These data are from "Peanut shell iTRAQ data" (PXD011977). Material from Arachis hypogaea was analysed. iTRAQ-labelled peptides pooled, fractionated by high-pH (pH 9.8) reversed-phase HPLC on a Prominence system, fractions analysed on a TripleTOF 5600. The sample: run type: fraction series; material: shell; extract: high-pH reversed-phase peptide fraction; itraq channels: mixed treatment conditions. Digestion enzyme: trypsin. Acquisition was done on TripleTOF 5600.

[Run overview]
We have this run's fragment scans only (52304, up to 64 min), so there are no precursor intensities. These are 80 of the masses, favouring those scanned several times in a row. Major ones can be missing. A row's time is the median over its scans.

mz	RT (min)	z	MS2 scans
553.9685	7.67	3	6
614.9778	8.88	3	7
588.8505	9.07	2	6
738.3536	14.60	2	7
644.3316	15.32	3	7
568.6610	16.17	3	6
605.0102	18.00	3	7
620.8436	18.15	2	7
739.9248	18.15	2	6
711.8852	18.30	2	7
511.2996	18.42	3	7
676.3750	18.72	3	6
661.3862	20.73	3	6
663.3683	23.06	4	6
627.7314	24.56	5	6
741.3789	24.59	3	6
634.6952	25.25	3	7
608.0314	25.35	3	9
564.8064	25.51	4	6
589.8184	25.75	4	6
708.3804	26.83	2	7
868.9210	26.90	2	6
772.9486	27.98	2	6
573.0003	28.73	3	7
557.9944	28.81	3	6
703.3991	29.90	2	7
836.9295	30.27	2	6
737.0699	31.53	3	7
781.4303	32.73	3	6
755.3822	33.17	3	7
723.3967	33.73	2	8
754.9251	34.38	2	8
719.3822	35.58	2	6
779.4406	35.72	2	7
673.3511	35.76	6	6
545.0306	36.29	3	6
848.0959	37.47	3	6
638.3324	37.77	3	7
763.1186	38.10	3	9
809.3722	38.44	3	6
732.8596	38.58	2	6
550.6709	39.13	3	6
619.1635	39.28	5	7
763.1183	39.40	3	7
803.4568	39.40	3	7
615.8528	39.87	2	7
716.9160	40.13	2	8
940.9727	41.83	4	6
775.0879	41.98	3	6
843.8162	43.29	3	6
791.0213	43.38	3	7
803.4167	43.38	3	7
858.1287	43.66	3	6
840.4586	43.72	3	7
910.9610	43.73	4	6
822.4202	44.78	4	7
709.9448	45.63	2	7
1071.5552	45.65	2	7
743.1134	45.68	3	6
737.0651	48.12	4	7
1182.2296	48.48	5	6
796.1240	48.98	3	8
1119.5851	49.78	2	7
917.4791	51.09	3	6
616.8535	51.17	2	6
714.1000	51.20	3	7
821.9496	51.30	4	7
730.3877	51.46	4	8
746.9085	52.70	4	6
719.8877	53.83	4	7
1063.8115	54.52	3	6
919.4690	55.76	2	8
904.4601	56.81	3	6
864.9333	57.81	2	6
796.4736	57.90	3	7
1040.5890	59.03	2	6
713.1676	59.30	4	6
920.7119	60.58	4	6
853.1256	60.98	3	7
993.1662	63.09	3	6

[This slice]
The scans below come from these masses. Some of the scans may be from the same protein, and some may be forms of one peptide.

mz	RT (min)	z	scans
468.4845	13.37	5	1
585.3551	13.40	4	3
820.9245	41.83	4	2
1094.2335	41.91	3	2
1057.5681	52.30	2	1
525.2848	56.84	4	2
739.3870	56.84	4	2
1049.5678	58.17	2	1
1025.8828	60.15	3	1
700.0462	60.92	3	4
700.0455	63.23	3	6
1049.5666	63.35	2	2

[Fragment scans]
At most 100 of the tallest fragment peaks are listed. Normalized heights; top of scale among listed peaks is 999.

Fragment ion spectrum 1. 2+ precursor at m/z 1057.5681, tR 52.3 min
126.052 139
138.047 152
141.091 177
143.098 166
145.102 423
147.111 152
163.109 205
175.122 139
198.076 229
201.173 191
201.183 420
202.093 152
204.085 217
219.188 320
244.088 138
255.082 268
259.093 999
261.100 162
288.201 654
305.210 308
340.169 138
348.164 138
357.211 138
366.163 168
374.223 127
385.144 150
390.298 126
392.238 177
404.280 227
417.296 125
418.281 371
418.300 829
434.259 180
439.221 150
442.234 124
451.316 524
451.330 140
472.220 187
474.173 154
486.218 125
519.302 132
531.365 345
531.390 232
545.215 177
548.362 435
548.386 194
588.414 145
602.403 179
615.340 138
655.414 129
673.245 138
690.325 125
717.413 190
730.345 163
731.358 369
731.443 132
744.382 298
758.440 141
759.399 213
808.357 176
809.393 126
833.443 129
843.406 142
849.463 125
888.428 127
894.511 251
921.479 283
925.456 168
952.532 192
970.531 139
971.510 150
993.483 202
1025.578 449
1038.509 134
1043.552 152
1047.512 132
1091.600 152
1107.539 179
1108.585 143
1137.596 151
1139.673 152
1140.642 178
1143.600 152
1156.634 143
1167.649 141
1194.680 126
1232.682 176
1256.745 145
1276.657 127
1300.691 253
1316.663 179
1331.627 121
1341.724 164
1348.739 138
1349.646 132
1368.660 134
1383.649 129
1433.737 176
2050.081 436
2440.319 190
Hits:
- [iTRAQ8plex]-IIAEYIWIGGSGM[Oxidation]DIR 90%
Protein: Glutamine synthetase (Ahy_A05g022752, A0A445D1F4)
Explained peaks: 418.300 b1, 288.201 y2, 894.511 b5, 531.390 b2, 1107.539 y10, 808.357 y8, 175.122 y1, 1383.649 y12, 390.298 a1

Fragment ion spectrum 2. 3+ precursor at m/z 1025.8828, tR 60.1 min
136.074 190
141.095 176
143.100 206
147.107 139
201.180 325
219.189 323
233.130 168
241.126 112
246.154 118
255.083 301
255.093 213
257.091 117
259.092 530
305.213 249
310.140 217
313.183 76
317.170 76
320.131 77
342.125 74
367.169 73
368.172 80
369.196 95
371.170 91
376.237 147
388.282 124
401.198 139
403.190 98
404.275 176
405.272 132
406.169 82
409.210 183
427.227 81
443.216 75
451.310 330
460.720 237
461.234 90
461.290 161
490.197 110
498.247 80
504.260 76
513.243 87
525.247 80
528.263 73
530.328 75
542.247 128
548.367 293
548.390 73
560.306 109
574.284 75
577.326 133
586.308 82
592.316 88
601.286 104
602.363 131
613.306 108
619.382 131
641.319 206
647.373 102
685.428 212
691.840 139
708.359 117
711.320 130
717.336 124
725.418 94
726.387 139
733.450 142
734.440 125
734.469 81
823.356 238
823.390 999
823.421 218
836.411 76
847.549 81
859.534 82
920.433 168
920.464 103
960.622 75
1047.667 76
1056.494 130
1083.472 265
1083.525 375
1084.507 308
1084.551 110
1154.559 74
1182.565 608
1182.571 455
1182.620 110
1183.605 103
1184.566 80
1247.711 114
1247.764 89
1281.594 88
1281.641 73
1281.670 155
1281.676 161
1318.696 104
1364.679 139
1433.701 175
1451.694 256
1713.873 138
Hits:
- [iTRAQ8plex]-ASNMDPYVVTSMIAETTILWK[iTRAQ8plex]P 99%
Protein: Glutamine synthetase (Ahy_A05g022752, A0A445D1F4)
Explained peaks: 823.390 b5, 1182.571 b8, 1083.525 b7, 548.367 y2, 1451.694 b11-H2O, 305.213 cleaved tag, 136.074 imm(Y), 920.433 b6, 1364.679 b10-H2O, 1713.873 b13, 577.326 b3, 734.440 y3, 708.359 b4, 560.306 b3-NH3, 847.549 y4, 960.622 y5, 1281.641 b9

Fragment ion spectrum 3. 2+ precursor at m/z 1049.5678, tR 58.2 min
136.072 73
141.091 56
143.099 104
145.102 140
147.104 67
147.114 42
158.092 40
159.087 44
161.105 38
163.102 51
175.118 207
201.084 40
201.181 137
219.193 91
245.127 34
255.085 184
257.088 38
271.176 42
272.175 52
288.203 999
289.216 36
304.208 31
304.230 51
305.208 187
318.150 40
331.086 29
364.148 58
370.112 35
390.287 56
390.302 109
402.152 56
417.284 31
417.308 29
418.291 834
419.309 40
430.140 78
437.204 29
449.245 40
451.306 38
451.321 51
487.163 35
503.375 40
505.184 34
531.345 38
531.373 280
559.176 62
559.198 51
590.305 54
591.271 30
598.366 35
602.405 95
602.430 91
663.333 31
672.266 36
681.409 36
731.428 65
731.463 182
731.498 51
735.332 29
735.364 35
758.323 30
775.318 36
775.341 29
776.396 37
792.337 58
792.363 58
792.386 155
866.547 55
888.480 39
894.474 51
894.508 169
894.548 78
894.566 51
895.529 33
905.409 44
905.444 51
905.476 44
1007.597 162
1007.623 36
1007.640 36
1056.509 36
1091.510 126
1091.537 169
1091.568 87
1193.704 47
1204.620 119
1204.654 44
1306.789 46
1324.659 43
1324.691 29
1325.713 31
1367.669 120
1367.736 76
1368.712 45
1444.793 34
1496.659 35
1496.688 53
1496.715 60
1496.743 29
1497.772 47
Relative to scan 1, this peptide measures about 16.00 Da lighter. Shared peaks include scan 1's b1, b5, y1 and y2. Moved by the same mass: that scan's y8 to 792.363, y10 to 1091.537, y12 to 1367.669.
Hits:
- [iTRAQ8plex]-IIAEYIWIGGSGMDIR 99%
Protein: Glutamine synthetase (Ahy_A05g022752, A0A445D1F4)
Explained peaks: 288.203 y2, 418.291 b1, 531.373 b2, 175.118 y1, 731.463 b4, 1091.537 y10, 894.508 b5, 1007.597 b6, 1367.669 y12, 1204.620 y11, 390.302 a1, 602.405 b3, 136.072 imm(Y), 1496.715 y13, 364.148 internal-AEY, 792.363 y8, 905.444 y9, 1193.704 b7, 1306.789 b8, 271.176 y2-NH3, 503.375 a2, 158.092 y1-NH3, 201.084 internal-AE, 775.341 y8-NH3, 735.332 y7

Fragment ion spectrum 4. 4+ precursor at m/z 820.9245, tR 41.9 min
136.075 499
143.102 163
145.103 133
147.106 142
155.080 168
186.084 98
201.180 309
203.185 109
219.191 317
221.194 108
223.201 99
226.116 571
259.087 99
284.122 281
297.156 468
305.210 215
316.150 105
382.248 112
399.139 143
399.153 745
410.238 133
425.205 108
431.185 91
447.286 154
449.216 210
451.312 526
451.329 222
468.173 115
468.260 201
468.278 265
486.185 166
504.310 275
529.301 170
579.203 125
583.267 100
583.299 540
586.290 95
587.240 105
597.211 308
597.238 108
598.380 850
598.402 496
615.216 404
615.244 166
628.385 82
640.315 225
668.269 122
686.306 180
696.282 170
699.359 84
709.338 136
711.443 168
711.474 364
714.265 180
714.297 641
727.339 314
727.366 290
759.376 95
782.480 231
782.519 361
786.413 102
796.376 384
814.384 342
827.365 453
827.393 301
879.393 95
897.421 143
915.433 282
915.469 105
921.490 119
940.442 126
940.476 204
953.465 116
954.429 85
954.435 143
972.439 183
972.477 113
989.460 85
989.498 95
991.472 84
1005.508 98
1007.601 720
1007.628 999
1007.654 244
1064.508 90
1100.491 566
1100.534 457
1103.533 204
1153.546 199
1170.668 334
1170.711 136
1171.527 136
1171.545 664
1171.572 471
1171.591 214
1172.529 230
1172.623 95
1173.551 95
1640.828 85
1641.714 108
Hits:
- [iTRAQ8plex]-YDGSSTGQAPGEDSEVILYPQAIFK[iTRAQ8plex] 99%
Protein: Glutamine synthetase (Ahy_A05g022752, A0A445D1F4)
Explained peaks: 1007.628 y6, 598.380 y2, 1171.545 b9, 226.116 internal-APG, 583.299 b2, 451.312 y1, 136.075 imm(Y), 297.156 internal-QAP, 1100.534 b8, 796.376 b5-H2O, 711.474 y3, 782.519 y4, 814.384 b5, 1170.668 y7, 727.366 b4, 915.433 b6, 284.122 internal-PGE, 504.310 y6++, 468.278 b1, 640.315 b3, 305.210 cleaved tag, 1153.546 b9-H2O, 972.439 b7, 954.435 b7-H2O, 897.421 b6-H2O, 709.338 b4-H2O, 410.238 internal-PQAI, 316.150 internal-SEV, 1640.828 precursor++, 699.359 a4

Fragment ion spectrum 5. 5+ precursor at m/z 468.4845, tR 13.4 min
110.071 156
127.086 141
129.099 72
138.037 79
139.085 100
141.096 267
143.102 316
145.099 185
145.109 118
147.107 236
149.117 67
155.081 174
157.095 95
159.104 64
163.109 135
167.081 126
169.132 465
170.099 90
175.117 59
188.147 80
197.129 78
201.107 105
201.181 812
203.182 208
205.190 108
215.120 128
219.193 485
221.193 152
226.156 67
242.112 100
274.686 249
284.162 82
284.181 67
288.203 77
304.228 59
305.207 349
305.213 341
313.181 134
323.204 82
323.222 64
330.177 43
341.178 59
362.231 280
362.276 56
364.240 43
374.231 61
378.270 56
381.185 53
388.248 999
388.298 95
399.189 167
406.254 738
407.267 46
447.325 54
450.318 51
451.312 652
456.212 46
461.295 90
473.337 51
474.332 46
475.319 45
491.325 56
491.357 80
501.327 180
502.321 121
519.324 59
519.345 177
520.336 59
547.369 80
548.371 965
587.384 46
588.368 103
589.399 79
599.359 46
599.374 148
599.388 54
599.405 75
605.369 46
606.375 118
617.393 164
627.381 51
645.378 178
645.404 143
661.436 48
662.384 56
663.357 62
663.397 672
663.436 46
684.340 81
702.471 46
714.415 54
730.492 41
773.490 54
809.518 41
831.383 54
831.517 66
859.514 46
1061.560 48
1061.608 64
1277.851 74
Hits:
- [iTRAQ8plex]-TISGPVSDPSK[iTRAQ8plex]LPK[iTRAQ8plex] 99%
Protein: Glutamine synthetase (Ahy_A05g022752, A0A445D1F4)
Explained peaks: 548.371 y2, 406.254 b1, 663.397 b4, 451.312 y1, 305.213 cleaved tag, 274.686 y2++, 501.327 b2-H2O, 645.378 b4-H2O, 519.345 b2, 617.393 internal-PSK[iTRAQ8plex], 606.375 b3, 588.368 b3-H2O, 242.112 internal-SGP, 491.357 a2, 1277.851 y6, 831.517 a6, 341.178 internal-SGPV, 378.270 a1, 1061.560 b8, 859.514 b6

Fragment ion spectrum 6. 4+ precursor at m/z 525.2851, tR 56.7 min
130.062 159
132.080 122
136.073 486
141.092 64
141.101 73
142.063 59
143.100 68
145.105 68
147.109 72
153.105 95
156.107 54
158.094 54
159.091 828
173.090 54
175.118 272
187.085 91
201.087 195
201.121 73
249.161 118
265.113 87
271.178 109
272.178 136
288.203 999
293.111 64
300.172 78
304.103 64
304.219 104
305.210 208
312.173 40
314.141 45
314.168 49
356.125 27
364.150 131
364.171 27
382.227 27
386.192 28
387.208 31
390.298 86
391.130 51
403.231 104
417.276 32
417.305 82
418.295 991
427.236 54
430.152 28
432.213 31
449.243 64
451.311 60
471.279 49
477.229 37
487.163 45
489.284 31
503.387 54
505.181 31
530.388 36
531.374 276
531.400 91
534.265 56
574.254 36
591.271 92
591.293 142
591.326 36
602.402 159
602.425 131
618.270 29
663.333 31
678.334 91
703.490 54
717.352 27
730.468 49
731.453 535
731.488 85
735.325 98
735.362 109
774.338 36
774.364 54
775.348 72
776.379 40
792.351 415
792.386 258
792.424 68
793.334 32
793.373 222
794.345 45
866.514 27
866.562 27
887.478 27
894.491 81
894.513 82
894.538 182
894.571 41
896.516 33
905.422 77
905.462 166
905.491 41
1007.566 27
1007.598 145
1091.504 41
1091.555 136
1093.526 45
Same neutral mass as scan 3, at another charge. Shared peaks include that scan's b2, b4, b5, b6, y1, y2, y8 and y9.
Hits:
- [iTRAQ8plex]-IIAEYIWIGGSGMDIR 99%
Protein: Glutamine synthetase (Ahy_A05g022752, A0A445D1F4)
Explained peaks: 288.203 y2, 418.295 b1, 159.091 imm(W), 731.453 b4, 136.073 imm(Y), 792.351 y8, 531.374 b2, 175.118 y1, 305.210 cleaved tag, 201.087 internal-AE, 905.462 y9, 1007.598 b6, 591.293 y5, 602.425 b3, 364.150 internal-AEY, 271.178 y2-NH3, 403.231 y3, 678.334 y6, 390.298 a1, 894.513 b5, 300.172 internal-IW, 775.348 y8-NH3, 293.111 internal-EY, 534.265 y4, 158.094 y1-NH3, 774.364 y8-H2O, 173.090 internal-AE-CO, 503.387 a2, 314.168 internal-IAE, 477.229 internal-IAEY, 574.254 y5-NH3

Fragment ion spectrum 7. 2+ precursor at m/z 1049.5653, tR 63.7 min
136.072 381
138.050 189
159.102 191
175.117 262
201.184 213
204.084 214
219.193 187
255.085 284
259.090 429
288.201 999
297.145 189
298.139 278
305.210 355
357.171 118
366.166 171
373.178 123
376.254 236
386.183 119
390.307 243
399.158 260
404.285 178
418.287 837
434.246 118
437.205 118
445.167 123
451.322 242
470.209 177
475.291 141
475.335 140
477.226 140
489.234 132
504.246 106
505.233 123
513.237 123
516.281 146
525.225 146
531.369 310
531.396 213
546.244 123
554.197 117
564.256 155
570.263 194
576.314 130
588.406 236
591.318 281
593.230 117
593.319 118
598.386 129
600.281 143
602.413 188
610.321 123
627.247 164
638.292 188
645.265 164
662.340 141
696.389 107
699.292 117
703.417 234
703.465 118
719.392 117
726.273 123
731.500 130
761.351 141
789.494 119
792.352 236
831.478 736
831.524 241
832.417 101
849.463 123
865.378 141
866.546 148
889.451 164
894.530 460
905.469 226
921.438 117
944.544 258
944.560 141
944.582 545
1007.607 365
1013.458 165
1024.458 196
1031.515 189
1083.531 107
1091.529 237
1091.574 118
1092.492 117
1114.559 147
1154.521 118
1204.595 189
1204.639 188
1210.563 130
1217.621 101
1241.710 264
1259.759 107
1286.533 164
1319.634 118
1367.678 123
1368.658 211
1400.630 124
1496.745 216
Same neutral mass as scan 6, in a different charge state, but 7 min later. Shared peaks include that scan's b3, b5, b6, y1, y2, y8 and y9.
Hits:
- [iTRAQ8plex]-IIAEYIWIGGSGMDIR 99%
Protein: Glutamine synthetase (Ahy_A05g022752, A0A445D1F4)
Explained peaks: 288.201 y2, 894.530 b5, 1007.607 b6, 305.210 cleaved tag, 175.117 y1, 390.307 a1, 1091.529 y10, 792.352 y8, 905.469 y9, 1496.745 y13, 1204.595 y11, 602.413 b3, 1367.678 y12, 832.417 y15-NH3++

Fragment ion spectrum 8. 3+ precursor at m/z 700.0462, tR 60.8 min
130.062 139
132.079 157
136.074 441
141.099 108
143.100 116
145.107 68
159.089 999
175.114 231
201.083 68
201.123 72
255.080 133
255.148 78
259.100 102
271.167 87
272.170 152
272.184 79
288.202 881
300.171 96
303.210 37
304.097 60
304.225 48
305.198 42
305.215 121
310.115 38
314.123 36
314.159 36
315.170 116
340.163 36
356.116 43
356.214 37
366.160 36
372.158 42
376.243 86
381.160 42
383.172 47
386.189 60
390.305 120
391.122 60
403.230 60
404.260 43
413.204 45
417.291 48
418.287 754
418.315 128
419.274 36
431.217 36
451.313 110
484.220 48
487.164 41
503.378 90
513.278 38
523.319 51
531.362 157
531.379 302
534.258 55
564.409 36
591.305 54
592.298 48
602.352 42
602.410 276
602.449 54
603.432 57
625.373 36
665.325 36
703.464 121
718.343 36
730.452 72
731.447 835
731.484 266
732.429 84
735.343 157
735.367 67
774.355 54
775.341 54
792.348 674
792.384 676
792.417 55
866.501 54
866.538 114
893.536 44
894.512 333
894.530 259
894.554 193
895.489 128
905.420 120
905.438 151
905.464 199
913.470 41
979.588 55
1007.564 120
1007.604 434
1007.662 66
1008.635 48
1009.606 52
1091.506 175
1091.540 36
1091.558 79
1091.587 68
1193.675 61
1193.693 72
Same neutral mass as scan 7, at another charge, but 3 min earlier. Shared peaks include that scan's b3, b5, b6, y2 and y10.
Hits:
- [iTRAQ8plex]-IIAEYIWIGGSGMDIR 99%
Protein: Glutamine synthetase (Ahy_A05g022752, A0A445D1F4)
Explained peaks: 159.089 imm(W), 288.202 y2, 731.447 b4, 136.074 imm(Y), 1007.604 b6, 531.379 b2, 602.410 b3, 894.530 b5, 735.343 y7, 905.438 y9, 703.464 a4, 390.305 a1, 503.378 a2, 1193.693 b7, 403.230 y3, 304.097 internal-GMD, 774.355 y8-H2O, 775.341 y8-NH3, 1091.540 y10

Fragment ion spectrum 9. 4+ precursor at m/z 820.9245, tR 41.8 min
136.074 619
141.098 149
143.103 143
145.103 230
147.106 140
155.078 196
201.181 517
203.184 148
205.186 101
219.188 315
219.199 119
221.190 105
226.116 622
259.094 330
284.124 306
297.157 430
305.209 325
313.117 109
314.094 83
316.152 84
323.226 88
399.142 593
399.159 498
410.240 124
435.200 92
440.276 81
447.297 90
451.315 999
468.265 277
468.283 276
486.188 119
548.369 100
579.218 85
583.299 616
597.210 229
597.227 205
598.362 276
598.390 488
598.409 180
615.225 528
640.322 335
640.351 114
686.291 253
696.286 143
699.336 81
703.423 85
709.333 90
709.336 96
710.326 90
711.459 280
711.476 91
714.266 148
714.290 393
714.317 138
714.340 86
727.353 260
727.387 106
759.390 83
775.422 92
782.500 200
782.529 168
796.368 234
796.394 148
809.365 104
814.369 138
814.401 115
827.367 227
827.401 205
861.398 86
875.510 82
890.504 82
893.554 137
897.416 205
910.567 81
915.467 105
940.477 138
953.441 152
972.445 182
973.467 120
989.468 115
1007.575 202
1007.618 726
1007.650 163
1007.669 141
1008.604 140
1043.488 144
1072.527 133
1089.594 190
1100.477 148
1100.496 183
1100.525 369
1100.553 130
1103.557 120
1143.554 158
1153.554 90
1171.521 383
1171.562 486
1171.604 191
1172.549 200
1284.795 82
The same precursor as scan 4 and at about the same time. The peaks in common include scan 4's b7, b8, b9, y1, y2, y3, y4 and y6.
Hits:
- [iTRAQ8plex]-YDGSSTGQAPGEDSEVILYPQAIFK[iTRAQ8plex] 99%
Protein: Glutamine synthetase (Ahy_A05g022752, A0A445D1F4)
Explained peaks: 451.315 y1, 1007.618 y6, 136.074 imm(Y), 583.299 b2, 615.225 internal-PGEDSE, 598.390 y2, 1171.562 b9, 297.157 internal-QAP, 1100.525 b8, 640.322 b3, 284.124 internal-PGE, 468.283 b1, 727.353 b4, 796.368 b5-H2O, 897.416 b6-H2O, 782.500 y4, 972.445 b7, 1143.554 a9, 893.554 y5-NH3, 1072.527 a8, 410.240 internal-PQAI, 814.401 b5, 709.336 b4-H2O, 711.476 y3, 1153.554 b9-H2O, 316.152 internal-SEV, 440.276 a1, 910.567 y5

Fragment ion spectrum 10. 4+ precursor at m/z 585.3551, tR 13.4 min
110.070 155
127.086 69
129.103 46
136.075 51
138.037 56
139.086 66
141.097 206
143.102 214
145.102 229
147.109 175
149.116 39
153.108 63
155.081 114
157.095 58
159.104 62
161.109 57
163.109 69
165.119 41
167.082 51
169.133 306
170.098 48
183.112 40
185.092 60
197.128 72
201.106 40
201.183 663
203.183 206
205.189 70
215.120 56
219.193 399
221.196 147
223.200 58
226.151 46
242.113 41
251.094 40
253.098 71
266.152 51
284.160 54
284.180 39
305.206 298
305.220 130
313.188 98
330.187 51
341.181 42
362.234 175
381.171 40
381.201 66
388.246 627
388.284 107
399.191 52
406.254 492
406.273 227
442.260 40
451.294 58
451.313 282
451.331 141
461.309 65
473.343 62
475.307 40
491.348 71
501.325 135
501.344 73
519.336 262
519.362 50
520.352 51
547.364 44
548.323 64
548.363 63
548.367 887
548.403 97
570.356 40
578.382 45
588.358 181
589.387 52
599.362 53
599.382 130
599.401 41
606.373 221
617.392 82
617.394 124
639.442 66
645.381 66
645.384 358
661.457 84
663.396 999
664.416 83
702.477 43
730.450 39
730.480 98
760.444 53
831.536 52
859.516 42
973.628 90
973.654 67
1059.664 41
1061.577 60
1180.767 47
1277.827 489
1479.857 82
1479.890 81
Same neutral mass as scan 5, in a different charge state and at about the same time. The peaks in common include that scan's b2, b3, b4, b6, b8, y1, y2 and y6.
Hits:
- [iTRAQ8plex]-TISGPVSDPSK[iTRAQ8plex]LPK[iTRAQ8plex] 99%
Protein: Glutamine synthetase (Ahy_A05g022752, A0A445D1F4)
Explained peaks: 663.396 b4, 548.367 y2, 406.254 b1, 1277.827 y6, 645.384 b4-H2O, 451.313 y1, 519.336 b2, 606.373 b3, 588.358 b3-H2O, 501.325 b2-H2O, 599.382 internal-PSK[iTRAQ8plex]-H2O, 661.457 y3, 617.392 internal-PSK[iTRAQ8plex], 1479.890 y8, 491.348 a2, 1061.577 b8, 284.160 internal-PVS, 760.444 b5, 1180.767 y5, 578.382 a3, 859.516 b6, 341.181 internal-SGPV, 242.113 internal-SGP

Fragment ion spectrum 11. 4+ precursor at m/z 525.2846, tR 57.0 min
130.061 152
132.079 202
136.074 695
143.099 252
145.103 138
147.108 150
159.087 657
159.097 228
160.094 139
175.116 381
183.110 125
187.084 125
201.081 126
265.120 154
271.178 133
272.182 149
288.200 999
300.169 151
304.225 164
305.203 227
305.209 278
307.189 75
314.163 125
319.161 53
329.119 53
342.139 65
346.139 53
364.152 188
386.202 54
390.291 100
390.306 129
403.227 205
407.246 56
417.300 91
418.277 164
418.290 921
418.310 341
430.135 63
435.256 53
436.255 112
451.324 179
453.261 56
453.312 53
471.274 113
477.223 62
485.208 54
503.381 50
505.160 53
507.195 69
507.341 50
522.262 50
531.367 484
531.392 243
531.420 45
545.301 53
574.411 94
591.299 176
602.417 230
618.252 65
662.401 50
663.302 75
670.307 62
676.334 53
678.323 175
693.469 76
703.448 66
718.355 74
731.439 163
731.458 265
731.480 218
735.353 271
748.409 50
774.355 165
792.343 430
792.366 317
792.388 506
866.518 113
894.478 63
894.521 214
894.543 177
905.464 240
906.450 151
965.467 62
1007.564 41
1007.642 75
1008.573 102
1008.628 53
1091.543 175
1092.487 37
The same precursor as scan 6 and at about the same time. Recurring here: that scan's b5, y1, y2, y3, y5, y6, y8 and y9.
Hits:
- [iTRAQ8plex]-IIAEYIWIGGSGMDIR 99%
Protein: Glutamine synthetase (Ahy_A05g022752, A0A445D1F4)
Explained peaks: 288.200 y2, 418.290 b1, 136.074 imm(Y), 175.116 y1, 792.366 y8, 735.353 y7, 731.458 b4, 905.464 y9, 602.417 b3, 894.521 b5, 403.227 y3, 364.152 internal-AEY, 591.299 y5, 1091.543 y10, 678.323 y6, 774.355 y8-H2O, 271.178 y2-NH3, 390.306 a1, 386.202 y3-NH3, 346.139 internal-AEY-H2O, 503.381 a2

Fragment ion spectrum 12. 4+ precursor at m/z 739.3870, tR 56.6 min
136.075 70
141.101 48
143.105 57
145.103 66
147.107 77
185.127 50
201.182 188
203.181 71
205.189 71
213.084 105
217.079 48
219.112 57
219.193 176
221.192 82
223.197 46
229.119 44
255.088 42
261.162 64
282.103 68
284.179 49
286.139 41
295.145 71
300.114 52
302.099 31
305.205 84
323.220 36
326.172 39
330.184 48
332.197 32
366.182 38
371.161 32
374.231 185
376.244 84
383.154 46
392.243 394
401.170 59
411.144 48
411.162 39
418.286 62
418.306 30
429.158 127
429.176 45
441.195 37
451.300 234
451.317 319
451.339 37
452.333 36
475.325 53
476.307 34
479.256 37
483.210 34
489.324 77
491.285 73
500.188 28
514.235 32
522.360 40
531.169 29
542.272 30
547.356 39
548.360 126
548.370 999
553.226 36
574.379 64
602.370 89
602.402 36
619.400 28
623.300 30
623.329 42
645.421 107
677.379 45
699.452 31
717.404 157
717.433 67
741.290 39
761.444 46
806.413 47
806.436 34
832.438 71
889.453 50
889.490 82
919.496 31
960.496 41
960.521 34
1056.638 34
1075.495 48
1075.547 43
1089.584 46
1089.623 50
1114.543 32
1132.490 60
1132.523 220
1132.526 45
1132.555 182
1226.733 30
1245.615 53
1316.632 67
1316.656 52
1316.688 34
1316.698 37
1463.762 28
Hits:
- [iTRAQ8plex]-WWELEEDDGEDLDFLLPPK[iTRAQ8plex] 90%
Protein: Eukaryotic translation initiation factor 3 subunit G (Ahy_A03g011034, A0A445DPD6)
Explained peaks: 548.370 y2, 451.317 y1, 645.421 y3, 491.285 b1, 889.453 y13++, 806.413 b3, 919.496 b4, 302.099 internal-DGE

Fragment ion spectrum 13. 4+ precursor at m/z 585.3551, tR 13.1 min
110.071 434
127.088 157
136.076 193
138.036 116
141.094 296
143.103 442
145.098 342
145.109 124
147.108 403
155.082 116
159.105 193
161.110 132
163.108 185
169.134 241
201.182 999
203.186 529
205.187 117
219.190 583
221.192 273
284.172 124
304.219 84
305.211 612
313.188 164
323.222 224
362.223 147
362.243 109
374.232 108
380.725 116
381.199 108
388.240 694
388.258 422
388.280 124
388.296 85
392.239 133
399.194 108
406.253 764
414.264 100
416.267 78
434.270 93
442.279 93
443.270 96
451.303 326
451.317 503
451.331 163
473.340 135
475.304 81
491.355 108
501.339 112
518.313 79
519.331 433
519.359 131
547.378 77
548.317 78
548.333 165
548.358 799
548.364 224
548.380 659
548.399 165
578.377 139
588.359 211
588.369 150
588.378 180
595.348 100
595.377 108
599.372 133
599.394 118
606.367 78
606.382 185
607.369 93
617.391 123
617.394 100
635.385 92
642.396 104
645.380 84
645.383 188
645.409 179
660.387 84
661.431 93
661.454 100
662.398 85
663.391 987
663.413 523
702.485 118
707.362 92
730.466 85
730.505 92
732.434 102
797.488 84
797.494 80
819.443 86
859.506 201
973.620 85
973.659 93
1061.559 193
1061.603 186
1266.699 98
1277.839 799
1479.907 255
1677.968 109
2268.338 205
The same precursor as scan 10 and at about the same time. Recurring here: scan 10's b4, b6, b8, y1, y2, y3, y6 and y8.
Hits:
- [iTRAQ8plex]-TISGPVSDPSK[iTRAQ8plex]LPK[iTRAQ8plex] 99%
Protein: Glutamine synthetase (Ahy_A05g022752, A0A445D1F4)
Explained peaks: 663.391 b4, 1277.839 y6, 406.253 b1, 305.211 cleaved tag, 451.317 y1, 1479.907 y8, 548.364 y2, 859.506 b6, 1061.559 b8, 645.383 b4-H2O, 606.382 b3, 588.369 b3-H2O, 578.377 a3, 617.391 internal-PSK[iTRAQ8plex], 501.339 b2-H2O, 1677.968 b11, 491.355 a2, 661.454 y3, 607.369 y12+++, 547.378 y4++

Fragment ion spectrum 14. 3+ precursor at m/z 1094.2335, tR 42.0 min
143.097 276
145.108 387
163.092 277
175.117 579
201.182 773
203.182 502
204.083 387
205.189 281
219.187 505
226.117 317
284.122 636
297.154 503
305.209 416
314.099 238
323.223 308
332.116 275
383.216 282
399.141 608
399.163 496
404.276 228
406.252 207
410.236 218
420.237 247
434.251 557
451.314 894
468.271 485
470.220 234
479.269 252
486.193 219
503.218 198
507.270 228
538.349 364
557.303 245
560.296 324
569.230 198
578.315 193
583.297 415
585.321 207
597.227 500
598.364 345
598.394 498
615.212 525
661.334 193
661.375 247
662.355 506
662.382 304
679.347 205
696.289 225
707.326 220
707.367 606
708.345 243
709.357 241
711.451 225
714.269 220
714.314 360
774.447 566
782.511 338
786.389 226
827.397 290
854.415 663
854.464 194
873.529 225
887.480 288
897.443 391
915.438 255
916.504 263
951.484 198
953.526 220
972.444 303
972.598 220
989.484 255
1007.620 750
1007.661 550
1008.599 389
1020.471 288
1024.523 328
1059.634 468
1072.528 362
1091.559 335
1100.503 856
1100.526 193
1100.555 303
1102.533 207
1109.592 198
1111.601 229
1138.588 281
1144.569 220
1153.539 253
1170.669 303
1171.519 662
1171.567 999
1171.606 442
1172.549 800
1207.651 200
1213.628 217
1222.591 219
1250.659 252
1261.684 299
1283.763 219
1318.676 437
The same neutral mass as scan 4, in a different charge state and at about the same time. The peaks in common include scan 4's b7, b8, b9, y1, y2, y4, y6 and y7.
Hits:
- [iTRAQ8plex]-YDGSSTGQAPGEDSEVILYPQAIFK[iTRAQ8plex] 99%
Protein: Glutamine synthetase (Ahy_A05g022752, A0A445D1F4)
Explained peaks: 1171.567 b9, 451.314 y1, 1007.620 y6, 598.394 y2, 468.271 b1, 583.297 b2, 897.443 b6-H2O, 782.511 y4, 972.444 b7, 1170.669 y7, 915.438 b6, 1153.539 b9-H2O, 709.357 b4-H2O, 1283.763 y8, 1100.526 b8

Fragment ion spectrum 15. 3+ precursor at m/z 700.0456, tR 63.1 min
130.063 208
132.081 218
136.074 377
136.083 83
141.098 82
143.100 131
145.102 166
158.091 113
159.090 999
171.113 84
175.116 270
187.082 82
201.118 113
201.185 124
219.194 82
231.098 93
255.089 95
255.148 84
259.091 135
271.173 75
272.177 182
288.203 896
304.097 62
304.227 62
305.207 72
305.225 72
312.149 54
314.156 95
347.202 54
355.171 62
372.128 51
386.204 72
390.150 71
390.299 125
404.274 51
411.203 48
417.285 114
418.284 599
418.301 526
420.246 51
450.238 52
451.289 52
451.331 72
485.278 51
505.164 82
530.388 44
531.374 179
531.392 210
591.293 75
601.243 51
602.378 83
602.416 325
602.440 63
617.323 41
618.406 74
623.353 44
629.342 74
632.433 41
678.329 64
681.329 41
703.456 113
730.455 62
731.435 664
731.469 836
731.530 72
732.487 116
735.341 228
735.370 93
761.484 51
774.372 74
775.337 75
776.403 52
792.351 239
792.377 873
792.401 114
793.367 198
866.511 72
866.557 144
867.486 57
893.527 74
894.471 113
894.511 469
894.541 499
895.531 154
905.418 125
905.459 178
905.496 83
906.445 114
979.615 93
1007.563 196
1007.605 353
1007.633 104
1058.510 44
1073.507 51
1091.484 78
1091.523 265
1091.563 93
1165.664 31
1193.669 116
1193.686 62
The same neutral mass as scan 7, at another charge. Recurring here: scan 7's b3, b5, b6, y1, y2, y9 and y10.
Hits:
- [iTRAQ8plex]-IIAEYIWIGGSGMDIR 99%
Protein: Glutamine synthetase (Ahy_A05g022752, A0A445D1F4)
Explained peaks: 159.090 imm(W), 288.203 y2, 792.377 y8, 731.469 b4, 418.301 b1, 894.511 b5, 136.074 imm(Y), 1007.605 b6, 602.416 b3, 175.116 y1, 1091.523 y10, 735.341 y7, 531.374 b2, 905.459 y9, 390.299 a1, 158.091 y1-NH3, 979.615 a6, 171.113 internal-IG, 591.293 y5, 271.173 y2-NH3, 775.337 y8-NH3, 386.204 y3-NH3, 678.329 y6, 1193.686 b7, 304.097 internal-GMD, 1073.507 y10-H2O

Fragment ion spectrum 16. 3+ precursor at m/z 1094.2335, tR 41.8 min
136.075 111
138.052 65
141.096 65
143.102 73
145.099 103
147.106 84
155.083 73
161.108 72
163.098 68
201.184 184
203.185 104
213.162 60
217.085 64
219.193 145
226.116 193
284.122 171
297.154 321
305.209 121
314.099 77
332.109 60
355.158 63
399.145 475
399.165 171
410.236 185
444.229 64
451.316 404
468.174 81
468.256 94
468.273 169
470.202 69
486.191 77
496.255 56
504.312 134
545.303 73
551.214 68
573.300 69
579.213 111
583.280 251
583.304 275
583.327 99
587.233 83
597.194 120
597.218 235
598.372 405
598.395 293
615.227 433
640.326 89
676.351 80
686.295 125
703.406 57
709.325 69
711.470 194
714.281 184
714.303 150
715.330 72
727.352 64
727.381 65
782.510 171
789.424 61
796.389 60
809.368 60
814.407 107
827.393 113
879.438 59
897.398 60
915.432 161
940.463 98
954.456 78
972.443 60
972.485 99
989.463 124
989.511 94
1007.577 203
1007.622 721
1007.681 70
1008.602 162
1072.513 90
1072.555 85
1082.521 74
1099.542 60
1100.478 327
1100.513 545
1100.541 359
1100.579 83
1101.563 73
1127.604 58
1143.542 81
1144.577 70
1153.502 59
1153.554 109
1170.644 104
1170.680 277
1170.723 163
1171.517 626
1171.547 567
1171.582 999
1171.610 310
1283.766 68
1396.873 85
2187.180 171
The same precursor as scan 14 and at about the same time. Recurring here: that scan's b8, b9, y1, y2, y4, y6, y7 and y8.
Hits:
- [iTRAQ8plex]-YDGSSTGQAPGEDSEVILYPQAIFK[iTRAQ8plex] 99%
Protein: Glutamine synthetase (Ahy_A05g022752, A0A445D1F4)
Explained peaks: 1007.622 y6, 1171.547 b9, 1100.513 b8, 615.227 internal-PGEDSE, 451.316 y1, 297.154 internal-QAP, 598.395 y2, 1170.680 y7, 583.304 b2, 711.470 y3, 226.116 internal-APG, 410.236 internal-PQAI, 284.122 internal-PGE, 782.510 y4, 468.273 b1, 915.432 b6, 504.312 y6++, 136.075 imm(Y), 1153.554 b9-H2O, 1072.513 a8, 640.326 b3, 1396.873 y9, 954.456 b7-H2O, 314.099 internal-EDS-H2O, 1082.521 b8-H2O, 1283.766 y8, 727.352 b4, 355.158 internal-APGE, 796.389 b5-H2O, 972.443 b7, 332.109 internal-EDS

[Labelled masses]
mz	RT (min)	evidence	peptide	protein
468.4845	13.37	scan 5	[iTRAQ8plex]-TISGPVSDPSK[iTRAQ8plex]LPK[iTRAQ8plex]	Glutamine synthetase (A0A445D1F4)
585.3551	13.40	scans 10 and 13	[iTRAQ8plex]-TISGPVSDPSK[iTRAQ8plex]LPK[iTRAQ8plex]	Glutamine synthetase (A0A445D1F4)
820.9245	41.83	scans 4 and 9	[iTRAQ8plex]-YDGSSTGQAPGEDSEVILYPQAIFK[iTRAQ8plex]	Glutamine synthetase (A0A445D1F4)
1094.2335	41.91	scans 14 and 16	[iTRAQ8plex]-YDGSSTGQAPGEDSEVILYPQAIFK[iTRAQ8plex]	Glutamine synthetase (A0A445D1F4)
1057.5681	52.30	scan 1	[iTRAQ8plex]-IIAEYIWIGGSGM[Oxidation]DIR	Glutamine synthetase (A0A445D1F4)
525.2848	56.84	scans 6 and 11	[iTRAQ8plex]-IIAEYIWIGGSGMDIR	Glutamine synthetase (A0A445D1F4)
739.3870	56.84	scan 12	[iTRAQ8plex]-WWELEEDDGEDLDFLLPPK[iTRAQ8plex]	Eukaryotic translation initiation factor 3 subunit G (A0A445DPD6)
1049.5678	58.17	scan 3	[iTRAQ8plex]-IIAEYIWIGGSGMDIR	Glutamine synthetase (A0A445D1F4)
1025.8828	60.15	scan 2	[iTRAQ8plex]-ASNMDPYVVTSMIAETTILWK[iTRAQ8plex]P	Glutamine synthetase (A0A445D1F4)
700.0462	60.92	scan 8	[iTRAQ8plex]-IIAEYIWIGGSGMDIR	Glutamine synthetase (A0A445D1F4)
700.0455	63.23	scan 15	[iTRAQ8plex]-IIAEYIWIGGSGMDIR	Glutamine synthetase (A0A445D1F4)
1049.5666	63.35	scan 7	[iTRAQ8plex]-IIAEYIWIGGSGMDIR	Glutamine synthetase (A0A445D1F4)

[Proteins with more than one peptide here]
- Scans 1, 2, 3, 4, 5, 6, 7, 8, 9, 10, 11, 13, 14, 15 and 16: 4 peptides of Glutamine synthetase (Ahy_A05g022752, A0A445D1F4). These scans cover residues 20-35, 40-53, 56-80 and 336-357 of its 357 residues.